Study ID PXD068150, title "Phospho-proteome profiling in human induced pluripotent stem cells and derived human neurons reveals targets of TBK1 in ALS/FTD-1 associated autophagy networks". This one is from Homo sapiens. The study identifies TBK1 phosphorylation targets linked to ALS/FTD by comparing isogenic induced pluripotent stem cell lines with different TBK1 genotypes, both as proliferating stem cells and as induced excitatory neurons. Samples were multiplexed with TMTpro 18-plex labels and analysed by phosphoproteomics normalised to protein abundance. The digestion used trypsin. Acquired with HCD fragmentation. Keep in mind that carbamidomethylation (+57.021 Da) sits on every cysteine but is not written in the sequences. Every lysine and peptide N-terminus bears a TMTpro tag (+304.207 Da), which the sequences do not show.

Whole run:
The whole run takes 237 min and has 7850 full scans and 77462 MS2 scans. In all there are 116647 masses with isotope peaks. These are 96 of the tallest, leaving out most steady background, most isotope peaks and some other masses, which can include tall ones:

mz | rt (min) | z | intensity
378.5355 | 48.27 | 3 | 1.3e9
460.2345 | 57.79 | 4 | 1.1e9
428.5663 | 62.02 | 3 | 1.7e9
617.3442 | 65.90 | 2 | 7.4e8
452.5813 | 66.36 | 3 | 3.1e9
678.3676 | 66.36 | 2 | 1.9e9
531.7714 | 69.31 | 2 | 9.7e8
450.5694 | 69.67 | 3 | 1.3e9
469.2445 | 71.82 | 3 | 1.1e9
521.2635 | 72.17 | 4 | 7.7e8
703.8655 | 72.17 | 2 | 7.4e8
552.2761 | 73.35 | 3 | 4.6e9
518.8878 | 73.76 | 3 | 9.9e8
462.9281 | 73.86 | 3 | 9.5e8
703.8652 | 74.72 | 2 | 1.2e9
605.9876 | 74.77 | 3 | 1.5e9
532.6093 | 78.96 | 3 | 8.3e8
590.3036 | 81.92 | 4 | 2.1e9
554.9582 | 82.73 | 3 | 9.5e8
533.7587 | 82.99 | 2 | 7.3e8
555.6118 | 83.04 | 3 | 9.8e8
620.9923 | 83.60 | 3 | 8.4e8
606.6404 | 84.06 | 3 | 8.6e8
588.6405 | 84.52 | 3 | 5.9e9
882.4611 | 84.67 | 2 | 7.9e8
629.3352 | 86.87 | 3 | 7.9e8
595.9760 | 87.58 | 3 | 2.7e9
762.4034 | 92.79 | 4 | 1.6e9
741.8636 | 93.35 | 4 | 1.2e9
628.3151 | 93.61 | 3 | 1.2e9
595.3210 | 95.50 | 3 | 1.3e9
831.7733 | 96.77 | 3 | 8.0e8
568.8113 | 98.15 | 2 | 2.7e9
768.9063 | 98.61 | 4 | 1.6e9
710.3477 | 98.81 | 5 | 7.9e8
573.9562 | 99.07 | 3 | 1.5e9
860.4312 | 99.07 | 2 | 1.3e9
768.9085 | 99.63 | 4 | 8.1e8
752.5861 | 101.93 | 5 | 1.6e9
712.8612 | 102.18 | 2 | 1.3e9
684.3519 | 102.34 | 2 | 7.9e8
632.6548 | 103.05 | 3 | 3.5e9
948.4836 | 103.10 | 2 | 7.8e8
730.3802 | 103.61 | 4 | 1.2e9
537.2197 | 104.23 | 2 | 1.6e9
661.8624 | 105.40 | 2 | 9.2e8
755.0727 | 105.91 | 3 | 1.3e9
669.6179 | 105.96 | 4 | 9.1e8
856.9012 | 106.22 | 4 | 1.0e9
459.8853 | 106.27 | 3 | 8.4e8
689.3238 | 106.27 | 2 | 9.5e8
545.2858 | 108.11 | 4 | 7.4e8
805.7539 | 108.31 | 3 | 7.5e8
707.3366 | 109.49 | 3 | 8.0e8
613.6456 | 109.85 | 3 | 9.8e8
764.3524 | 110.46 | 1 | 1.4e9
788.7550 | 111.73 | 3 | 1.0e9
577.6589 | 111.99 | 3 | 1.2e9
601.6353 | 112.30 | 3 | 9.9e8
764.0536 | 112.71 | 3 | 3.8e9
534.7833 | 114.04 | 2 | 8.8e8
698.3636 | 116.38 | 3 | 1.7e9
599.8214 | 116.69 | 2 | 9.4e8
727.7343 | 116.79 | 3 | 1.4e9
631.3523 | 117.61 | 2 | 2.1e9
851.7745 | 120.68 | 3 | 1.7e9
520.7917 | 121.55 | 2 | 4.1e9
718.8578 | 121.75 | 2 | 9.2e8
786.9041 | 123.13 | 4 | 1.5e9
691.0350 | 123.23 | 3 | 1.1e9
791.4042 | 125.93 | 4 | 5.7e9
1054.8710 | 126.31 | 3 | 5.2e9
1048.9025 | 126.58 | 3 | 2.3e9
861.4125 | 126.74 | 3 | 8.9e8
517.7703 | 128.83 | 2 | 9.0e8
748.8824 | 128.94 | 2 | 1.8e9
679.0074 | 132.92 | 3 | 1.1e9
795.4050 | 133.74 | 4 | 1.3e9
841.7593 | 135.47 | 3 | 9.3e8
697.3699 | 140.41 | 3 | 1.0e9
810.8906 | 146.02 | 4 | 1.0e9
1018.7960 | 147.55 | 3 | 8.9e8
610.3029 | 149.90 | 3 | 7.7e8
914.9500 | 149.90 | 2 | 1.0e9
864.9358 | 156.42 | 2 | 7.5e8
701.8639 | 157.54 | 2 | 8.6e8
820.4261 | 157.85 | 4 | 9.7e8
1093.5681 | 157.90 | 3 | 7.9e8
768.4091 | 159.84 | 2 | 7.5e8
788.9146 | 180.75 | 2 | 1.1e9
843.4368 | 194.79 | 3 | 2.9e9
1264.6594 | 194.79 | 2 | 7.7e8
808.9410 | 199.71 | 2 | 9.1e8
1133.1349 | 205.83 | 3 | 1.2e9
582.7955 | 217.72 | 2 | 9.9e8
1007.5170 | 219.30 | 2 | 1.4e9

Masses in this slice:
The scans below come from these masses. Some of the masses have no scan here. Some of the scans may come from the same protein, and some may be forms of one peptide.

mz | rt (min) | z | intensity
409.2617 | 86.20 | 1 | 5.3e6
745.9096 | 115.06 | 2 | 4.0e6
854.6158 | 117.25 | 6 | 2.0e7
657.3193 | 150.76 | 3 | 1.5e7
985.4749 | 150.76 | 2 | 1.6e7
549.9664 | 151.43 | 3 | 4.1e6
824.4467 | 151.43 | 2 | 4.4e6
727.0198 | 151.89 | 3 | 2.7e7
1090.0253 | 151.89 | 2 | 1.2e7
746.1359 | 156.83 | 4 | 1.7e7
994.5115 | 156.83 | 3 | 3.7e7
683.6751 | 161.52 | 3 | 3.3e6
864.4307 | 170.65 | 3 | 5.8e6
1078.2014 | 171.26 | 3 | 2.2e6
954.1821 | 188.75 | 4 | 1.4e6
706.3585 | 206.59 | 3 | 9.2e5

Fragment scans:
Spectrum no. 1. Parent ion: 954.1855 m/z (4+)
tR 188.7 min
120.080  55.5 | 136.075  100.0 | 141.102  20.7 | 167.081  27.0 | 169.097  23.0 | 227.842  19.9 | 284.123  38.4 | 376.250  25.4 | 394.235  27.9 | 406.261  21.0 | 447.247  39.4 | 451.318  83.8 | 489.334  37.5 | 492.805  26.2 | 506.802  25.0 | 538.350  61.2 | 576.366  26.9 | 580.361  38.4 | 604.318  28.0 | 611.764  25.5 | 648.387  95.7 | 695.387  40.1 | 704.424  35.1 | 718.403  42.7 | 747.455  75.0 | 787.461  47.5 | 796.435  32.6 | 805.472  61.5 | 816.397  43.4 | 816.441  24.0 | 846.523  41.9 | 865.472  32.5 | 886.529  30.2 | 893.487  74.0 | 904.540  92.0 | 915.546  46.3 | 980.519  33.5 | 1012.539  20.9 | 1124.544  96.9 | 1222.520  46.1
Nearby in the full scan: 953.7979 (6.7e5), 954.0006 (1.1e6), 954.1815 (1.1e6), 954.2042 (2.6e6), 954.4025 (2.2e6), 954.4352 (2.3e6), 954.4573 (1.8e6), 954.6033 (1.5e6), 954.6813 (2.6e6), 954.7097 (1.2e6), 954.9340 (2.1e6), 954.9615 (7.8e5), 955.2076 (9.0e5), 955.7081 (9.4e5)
What it could be:
1) TLEVVS(ph)PS(ph)QS(ph)VTGSAGHTPYYQSPTDEK (45%)
2) TLEVVS(ph)PSQS(ph)VT(ph)GSAGHTPYYQSPTDEK (25%)
3) TLEVVS(ph)PS(ph)QSVT(ph)GSAGHTPYYQSPTDEK (20%)
What each peak is under the best match:
136.075,Y immonium
406.261,b1
447.247,y5^2
451.318,y1
580.361,y2
648.387,b3
695.387,y3
747.455,b4
796.435,y4
846.523,b5
893.487,y5
915.546,b6-H3PO4
980.519,y6

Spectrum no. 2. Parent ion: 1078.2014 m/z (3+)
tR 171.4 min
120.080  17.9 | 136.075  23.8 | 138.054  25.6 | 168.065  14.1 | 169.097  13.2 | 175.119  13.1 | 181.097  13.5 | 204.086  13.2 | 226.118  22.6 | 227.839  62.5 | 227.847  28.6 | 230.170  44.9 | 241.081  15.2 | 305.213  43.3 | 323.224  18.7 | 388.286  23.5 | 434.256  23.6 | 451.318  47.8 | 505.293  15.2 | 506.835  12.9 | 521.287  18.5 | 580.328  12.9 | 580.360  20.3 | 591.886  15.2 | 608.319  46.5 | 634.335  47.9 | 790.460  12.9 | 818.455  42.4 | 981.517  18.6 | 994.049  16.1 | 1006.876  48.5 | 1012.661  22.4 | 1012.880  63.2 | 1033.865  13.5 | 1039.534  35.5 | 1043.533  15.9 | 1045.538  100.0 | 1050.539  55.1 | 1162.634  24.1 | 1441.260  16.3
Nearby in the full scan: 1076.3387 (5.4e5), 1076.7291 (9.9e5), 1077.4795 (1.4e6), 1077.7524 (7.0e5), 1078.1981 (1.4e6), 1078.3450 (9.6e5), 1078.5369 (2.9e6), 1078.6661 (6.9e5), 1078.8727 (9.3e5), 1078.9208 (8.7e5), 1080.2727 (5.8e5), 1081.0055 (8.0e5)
What it could be:
1) ESSPLYS(ph)PTFS(ph)DSTSAVKEK (30%)
2) ESSPLYS(ph)PTFSDS(ph)TSAVKEK (25%)
3) ESSPLYS(ph)PTFSDSTS(ph)AVKEK (20%)
4) ESSPLYS(ph)PT(ph)FSDSTSAVKEK (15%)
What each peak is under the best match:
120.080,F immonium
136.075,Y immonium
305.213,intact tag
434.256,b1
451.318,y1
506.835,y3^2
521.287,b2
580.328,a3
580.360,y2
591.886,y5^2
608.319,b3
790.460,a5
818.455,b5
981.517,b6
994.049,y13-H3PO4^2
1012.661,y3
1045.538,precursor-H3PO4^3
1050.539,b7-H3PO4

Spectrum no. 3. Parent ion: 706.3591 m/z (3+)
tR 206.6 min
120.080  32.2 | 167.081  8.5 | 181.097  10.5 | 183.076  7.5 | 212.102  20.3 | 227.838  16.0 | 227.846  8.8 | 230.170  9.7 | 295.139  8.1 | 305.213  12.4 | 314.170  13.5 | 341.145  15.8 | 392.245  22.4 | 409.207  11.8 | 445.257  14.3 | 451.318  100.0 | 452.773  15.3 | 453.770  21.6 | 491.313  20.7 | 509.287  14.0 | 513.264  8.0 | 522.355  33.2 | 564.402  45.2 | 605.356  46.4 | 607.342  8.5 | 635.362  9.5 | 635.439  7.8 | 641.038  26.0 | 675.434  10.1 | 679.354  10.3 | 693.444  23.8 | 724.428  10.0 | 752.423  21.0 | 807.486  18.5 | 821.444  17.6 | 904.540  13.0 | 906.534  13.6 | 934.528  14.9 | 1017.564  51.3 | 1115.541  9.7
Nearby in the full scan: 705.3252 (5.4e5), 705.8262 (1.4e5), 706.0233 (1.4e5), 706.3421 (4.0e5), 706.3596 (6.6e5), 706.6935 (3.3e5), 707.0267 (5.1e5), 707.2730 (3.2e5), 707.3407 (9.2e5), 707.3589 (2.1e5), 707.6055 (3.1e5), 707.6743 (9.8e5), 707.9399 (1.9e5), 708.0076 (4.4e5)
What it could be:
1) SVNFS(ph)LT(ph)PNEIK (99%)
What each peak is:
120.080,F immonium
212.102,PN internal
305.213,intact tag
341.145,PNE internal
392.245,b1
451.318,y1
452.773,y5^2
491.313,b2
564.402,y2
605.356,b3
675.434,y3-H2O
693.444,y3
724.428,a4
752.423,b4
807.486,y4
821.444,b5-H3PO4
904.540,y5
934.528,b6-H3PO4
1115.541,b7-H3PO4

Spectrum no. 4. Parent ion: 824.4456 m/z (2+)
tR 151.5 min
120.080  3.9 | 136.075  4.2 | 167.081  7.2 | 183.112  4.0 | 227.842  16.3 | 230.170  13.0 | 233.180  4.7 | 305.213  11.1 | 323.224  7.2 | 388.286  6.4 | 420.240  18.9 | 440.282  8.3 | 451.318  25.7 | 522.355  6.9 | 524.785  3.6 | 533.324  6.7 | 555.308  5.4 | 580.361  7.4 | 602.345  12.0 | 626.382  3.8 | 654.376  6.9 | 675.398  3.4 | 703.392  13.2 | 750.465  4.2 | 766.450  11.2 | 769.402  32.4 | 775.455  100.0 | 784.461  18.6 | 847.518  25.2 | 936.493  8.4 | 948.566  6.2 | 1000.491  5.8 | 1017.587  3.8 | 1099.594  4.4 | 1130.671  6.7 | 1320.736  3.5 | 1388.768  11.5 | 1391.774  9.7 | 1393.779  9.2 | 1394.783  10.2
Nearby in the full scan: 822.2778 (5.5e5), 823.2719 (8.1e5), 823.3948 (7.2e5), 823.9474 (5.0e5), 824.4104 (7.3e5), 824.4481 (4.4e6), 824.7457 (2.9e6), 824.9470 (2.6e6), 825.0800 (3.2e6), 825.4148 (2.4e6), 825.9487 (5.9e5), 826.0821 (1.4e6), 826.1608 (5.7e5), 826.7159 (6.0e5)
What it could be:
1) DLS(ph)TPGLEK (95%)
What each peak is:
305.213,intact tag
420.240,b1
451.318,y1
533.324,b2
580.361,y2
602.345,b3-H3PO4
703.392,b4-H3PO4
750.465,y4
775.455,precursor-H3PO4^2
847.518,y5
948.566,y6
1017.587,y7-H3PO4
1099.594,b8-H3PO4
1130.671,y8-H3PO4

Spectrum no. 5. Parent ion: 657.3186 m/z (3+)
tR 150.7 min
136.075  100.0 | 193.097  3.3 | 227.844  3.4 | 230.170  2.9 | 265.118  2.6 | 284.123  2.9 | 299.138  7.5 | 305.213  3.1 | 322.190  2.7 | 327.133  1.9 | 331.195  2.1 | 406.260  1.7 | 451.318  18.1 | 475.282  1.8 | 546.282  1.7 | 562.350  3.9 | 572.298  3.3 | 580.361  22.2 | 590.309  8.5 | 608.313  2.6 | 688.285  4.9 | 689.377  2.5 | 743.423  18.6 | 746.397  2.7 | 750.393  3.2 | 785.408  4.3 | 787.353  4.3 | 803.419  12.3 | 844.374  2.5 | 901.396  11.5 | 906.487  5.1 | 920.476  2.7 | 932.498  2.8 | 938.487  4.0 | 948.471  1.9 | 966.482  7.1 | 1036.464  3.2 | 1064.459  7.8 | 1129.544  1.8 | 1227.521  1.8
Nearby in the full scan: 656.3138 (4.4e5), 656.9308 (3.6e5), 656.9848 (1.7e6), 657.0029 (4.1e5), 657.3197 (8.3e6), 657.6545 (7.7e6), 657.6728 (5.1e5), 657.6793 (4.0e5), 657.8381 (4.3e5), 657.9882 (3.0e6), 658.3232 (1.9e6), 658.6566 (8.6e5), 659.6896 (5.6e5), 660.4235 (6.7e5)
What it could be:
1) TS(ph)DVGGYYYEK (98%)
What each peak is:
136.075,Y immonium
299.138,YY-CO internal
305.213,intact tag
327.133,YY internal
406.260,b1
451.318,y1
475.282,b2-H3PO4
562.350,y2-H2O
580.361,y2
590.309,b3-H3PO4
688.285,b3
689.377,b4-H3PO4
743.423,y3
746.397,b5-H3PO4
787.353,b4
803.419,b6-H3PO4
844.374,b5
901.396,b6
906.487,y4
966.482,b7-H3PO4
1036.464,a7
1064.459,b7
1129.544,b8-H3PO4
1227.521,b8

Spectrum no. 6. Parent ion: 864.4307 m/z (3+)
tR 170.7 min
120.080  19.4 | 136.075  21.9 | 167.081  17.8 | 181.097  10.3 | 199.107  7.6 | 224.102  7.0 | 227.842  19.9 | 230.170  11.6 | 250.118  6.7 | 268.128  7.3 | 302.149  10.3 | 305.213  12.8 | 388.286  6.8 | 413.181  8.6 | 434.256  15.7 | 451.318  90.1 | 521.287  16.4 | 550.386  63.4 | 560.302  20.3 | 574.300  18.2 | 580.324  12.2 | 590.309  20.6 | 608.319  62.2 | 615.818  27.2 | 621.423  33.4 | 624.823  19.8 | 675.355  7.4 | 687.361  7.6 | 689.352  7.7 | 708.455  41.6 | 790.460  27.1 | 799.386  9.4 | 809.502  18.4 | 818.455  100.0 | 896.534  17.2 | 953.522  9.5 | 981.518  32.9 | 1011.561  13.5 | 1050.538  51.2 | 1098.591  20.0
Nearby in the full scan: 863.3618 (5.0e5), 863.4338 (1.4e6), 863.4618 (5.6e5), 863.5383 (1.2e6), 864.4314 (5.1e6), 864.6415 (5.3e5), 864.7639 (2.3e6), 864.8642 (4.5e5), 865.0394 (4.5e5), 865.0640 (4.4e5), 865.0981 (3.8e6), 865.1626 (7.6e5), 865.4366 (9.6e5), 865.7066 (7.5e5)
What it could be:
1) ESSPLYS(ph)PTFSDSTSAVK (98%)
What each peak is:
120.080,F immonium
136.075,Y immonium
181.097,PT-H2O internal
199.107,PT internal
305.213,intact tag
434.256,b1
451.318,y1
521.287,b2
550.386,y2
580.324,a3
590.309,b3-H2O
608.319,b3
621.423,y3
687.361,b4-H2O
708.455,y4
790.460,a5
809.502,y5
818.455,b5
896.534,y6
953.522,a6
981.518,b6
1011.561,y7
1050.538,b7-H3PO4
1098.591,y8

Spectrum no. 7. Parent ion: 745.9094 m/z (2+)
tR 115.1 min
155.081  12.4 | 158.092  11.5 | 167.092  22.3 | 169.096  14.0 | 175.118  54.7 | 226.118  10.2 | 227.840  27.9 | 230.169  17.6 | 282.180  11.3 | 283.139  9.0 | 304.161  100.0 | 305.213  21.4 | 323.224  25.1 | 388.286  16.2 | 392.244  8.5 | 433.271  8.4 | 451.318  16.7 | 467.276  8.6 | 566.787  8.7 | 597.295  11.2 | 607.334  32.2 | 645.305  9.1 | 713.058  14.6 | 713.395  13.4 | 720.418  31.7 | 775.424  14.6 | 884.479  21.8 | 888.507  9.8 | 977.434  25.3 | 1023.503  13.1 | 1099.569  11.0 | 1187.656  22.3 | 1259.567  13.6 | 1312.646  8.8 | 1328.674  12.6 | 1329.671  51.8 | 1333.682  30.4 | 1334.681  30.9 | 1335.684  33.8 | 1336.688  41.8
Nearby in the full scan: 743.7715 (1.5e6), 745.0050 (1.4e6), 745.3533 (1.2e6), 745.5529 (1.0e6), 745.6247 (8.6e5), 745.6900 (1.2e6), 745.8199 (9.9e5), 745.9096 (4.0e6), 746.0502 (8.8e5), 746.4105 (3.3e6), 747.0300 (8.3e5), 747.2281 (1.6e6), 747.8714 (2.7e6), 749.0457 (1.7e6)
What it could be:
1) SSQPALALDER (99%)
What each peak is:
158.092,y1-NH3
175.118,y1
282.180,PAL internal
304.161,y2
305.213,intact tag
392.244,b1
607.334,b3
775.424,b5
884.479,y8
888.507,b6
1099.569,y10
1187.656,b9

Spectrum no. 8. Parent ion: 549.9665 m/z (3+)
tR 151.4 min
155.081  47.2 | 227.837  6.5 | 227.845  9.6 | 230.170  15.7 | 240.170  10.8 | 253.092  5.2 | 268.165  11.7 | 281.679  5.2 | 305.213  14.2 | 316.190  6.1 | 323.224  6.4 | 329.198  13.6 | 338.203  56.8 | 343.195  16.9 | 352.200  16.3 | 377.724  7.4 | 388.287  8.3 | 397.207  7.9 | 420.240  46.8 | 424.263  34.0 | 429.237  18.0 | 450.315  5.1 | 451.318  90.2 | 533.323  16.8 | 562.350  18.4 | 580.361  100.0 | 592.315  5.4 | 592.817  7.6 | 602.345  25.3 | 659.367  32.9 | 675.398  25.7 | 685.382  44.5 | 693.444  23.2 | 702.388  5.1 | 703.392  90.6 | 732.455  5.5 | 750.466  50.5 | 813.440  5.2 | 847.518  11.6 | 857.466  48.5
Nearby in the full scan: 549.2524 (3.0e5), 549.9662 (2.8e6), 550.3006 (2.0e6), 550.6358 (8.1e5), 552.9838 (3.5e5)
The same neutral mass as scan 4, at another charge and at about the same time. Recurring here: scan 4's b1, b2, y1, y2, y4 and y5.
What it could be:
1) DLS(ph)TPGLEK (75%)
2) DLST(ph)PGLEK (25%)
What each peak is under the best match:
155.081,PG internal
268.165,PGL internal
281.679,y2-H2O^2
305.213,intact tag
397.207,PGLE internal
420.240,b1
424.263,y5^2
451.318,y1
533.323,b2
562.350,y2-H2O
580.361,y2
602.345,b3-H3PO4
693.444,y3
703.392,b4-H3PO4
732.455,y4-H2O
750.466,y4
847.518,y5
857.466,b6-H3PO4

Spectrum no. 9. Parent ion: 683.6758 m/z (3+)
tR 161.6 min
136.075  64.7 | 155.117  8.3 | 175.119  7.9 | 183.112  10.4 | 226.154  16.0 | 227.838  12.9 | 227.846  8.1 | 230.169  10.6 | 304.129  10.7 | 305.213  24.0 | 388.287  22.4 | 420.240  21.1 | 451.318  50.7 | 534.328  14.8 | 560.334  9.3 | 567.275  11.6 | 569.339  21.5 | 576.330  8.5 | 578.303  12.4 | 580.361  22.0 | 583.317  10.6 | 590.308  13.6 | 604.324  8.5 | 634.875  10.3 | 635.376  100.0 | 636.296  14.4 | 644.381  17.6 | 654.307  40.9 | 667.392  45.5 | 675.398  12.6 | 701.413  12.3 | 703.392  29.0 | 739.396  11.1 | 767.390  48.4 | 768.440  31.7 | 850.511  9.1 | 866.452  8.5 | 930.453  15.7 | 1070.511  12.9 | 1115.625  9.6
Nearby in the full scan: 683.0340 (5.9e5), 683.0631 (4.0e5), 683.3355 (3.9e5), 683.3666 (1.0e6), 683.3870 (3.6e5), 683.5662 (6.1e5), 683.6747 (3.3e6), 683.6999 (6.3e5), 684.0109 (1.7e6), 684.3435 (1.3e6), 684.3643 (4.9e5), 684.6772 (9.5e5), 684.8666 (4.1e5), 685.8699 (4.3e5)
What it could be:
1) DM(ox)SLYAS(ph)LTSEK (99%)
What each peak is:
136.075,Y immonium
305.213,intact tag
420.240,b1
451.318,y1
567.275,b2
580.361,y2
590.308,b3-CH4SO
636.296,b3-H2O
654.307,b3
667.392,y3
703.392,b4-CH4SO
739.396,a4
767.390,b4
768.440,y4
866.452,b5-CH4SO
930.453,b5
1070.511,b7-H3PO4

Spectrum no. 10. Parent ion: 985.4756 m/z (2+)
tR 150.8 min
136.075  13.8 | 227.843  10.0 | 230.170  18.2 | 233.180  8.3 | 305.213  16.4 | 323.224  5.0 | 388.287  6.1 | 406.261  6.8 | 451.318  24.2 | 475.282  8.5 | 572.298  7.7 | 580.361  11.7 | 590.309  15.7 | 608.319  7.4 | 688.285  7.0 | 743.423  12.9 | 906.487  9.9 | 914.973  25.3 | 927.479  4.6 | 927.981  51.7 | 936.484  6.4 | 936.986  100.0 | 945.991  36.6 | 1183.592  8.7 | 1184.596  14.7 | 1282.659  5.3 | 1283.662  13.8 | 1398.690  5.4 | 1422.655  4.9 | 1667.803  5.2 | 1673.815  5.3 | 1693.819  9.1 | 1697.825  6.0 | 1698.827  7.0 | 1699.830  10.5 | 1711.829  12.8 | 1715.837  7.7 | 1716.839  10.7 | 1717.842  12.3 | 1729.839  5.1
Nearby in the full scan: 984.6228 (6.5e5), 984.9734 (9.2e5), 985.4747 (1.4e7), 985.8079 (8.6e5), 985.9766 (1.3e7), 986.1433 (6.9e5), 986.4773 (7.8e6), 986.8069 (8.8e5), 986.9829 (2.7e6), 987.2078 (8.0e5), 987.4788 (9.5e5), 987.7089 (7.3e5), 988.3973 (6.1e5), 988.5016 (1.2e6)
Same neutral mass as scan 5, in a different charge state and at about the same time. Shared peaks include that scan's b1, b3, y1, y2, y3 and y4.
What it could be:
1) TS(ph)DVGGYYYEK (98%)
What each peak is:
136.075,Y immonium
305.213,intact tag
406.261,b1
451.318,y1
475.282,b2-H3PO4
580.361,y2
590.309,b3-H3PO4
688.285,b3
743.423,y3
906.487,y4
936.484,precursor-H3PO4^2
1183.592,y7
1282.659,y8

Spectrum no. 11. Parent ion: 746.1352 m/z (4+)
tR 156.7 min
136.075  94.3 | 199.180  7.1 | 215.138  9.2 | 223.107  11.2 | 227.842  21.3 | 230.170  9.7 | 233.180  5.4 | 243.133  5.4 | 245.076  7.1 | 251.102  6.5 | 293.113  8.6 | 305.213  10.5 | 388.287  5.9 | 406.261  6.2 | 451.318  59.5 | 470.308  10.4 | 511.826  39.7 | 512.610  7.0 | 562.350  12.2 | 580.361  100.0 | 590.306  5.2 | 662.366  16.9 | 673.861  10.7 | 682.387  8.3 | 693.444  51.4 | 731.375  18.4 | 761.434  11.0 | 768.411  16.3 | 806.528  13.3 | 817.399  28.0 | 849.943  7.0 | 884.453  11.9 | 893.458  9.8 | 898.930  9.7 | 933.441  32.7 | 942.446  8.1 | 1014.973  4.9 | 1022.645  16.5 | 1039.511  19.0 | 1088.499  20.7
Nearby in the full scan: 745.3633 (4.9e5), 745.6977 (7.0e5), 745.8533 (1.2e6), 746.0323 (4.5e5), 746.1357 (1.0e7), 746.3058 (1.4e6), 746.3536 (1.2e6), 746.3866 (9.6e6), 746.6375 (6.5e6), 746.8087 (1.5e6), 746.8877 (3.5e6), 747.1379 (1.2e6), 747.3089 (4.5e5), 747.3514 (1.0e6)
What it could be:
1) TTKT(ph)PEDGDYSYEIIEK (98%)
What each peak is:
136.075,Y immonium
215.138,EI-CO internal
223.107,YS-CO internal
243.133,EI internal
245.076,ED internal
251.102,YS internal
293.113,YE internal
305.213,intact tag
406.261,b1
451.318,y1
470.308,b3^2
511.826,b4-H3PO4^2
562.350,y2-H2O
580.361,y2
673.861,b6^2
682.387,b7-H3PO4^2
693.444,y3
731.375,b7^2
768.411,b9-H3PO4^2
806.528,y4
817.399,b9^2
849.943,b10-H3PO4^2
893.458,b11-H3PO4^2
898.930,b10^2
933.441,b11-H2O^2
942.446,b11^2
1014.973,b12-H2O^2
1022.645,b4-H3PO4
1039.511,b13-H3PO4^2
1088.499,b13^2

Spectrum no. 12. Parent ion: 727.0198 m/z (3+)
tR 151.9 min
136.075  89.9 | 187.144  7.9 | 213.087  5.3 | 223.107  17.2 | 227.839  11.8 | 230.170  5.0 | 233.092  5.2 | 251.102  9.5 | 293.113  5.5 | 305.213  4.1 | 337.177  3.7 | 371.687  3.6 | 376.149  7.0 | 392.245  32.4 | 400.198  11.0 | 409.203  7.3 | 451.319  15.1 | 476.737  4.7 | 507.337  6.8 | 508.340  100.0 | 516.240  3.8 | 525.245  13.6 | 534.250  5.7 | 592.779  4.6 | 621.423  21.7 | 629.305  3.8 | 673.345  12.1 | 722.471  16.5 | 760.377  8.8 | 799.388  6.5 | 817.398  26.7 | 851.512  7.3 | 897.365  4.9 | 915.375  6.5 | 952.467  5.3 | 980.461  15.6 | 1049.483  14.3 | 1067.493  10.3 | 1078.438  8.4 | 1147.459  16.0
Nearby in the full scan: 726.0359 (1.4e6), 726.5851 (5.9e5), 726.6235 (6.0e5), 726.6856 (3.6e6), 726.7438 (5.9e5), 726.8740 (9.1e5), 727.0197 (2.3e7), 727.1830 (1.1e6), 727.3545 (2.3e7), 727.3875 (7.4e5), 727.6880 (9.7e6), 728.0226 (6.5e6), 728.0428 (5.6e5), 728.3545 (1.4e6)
What it could be:
1) SPS(ph)DSGYSYETIGK (90%)
2) S(ph)PSDSGYSYETIGK (5%)
What each peak is under the best match:
136.075,Y immonium
223.107,YS-CO internal
233.092,YS-H2O internal
251.102,YS internal
293.113,YE internal
305.213,intact tag
392.245,b1
451.319,y1
508.340,y2
621.423,y3
673.345,b4-H3PO4
722.471,y4
760.377,b5-H3PO4
817.398,b6-H3PO4
851.512,y5
897.365,b6-H2O
915.375,b6
980.461,b7-H3PO4
1067.493,b8-H3PO4
1078.438,b7
1147.459,b8-H2O

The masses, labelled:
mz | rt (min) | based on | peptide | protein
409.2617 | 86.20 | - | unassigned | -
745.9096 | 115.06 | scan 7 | SSQPALALDER | MAP1B
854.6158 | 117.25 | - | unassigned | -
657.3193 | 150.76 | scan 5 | TS(ph)DVGGYYYEK | MAP1B
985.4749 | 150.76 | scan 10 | TS(ph)DVGGYYYEK | MAP1B
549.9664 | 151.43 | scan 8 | DLS(ph)TPGLEK (site uncertain) | MAP1B
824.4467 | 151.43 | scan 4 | DLS(ph)TPGLEK | MAP1B
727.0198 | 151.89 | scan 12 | SPS(ph)DSGYSYETIGK (site uncertain) | MAP1B
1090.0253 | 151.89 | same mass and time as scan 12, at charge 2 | SPS(ph)DSGYSYETIGK (site uncertain) | MAP1B
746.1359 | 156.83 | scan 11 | TTKT(ph)PEDGDYSYEIIEK | MAP1B
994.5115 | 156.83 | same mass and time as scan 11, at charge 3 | TTKT(ph)PEDGDYSYEIIEK | MAP1B
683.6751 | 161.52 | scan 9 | DM(ox)SLYAS(ph)LTSEK | MAP1B
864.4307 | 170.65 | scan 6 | ESSPLYS(ph)PTFSDSTSAVK | MAP1B
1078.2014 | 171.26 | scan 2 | ESSPLYS(ph)PTFS(ph)DSTSAVKEK (site uncertain) | MAP1B
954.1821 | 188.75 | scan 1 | TLEVVS(ph)PS(ph)QS(ph)VTGSAGHTPYYQSPTDEK (site uncertain) | MAP1B
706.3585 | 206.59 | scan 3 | SVNFS(ph)LT(ph)PNEIK | MAP1B

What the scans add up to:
- Scans 1, 2, 3, 4, 5, 6, 7, 8, 9, 10, 11 and 12: 10 peptides of Microtubule-associated protein 1B (MAP1B, P46821). These scans cover residues 1276-1287, 1317-1344, 1485-1495, 1758-1769, 1791-1810, 1850-1858, 1898-1908 and 1915-1945 of its 2468 residues.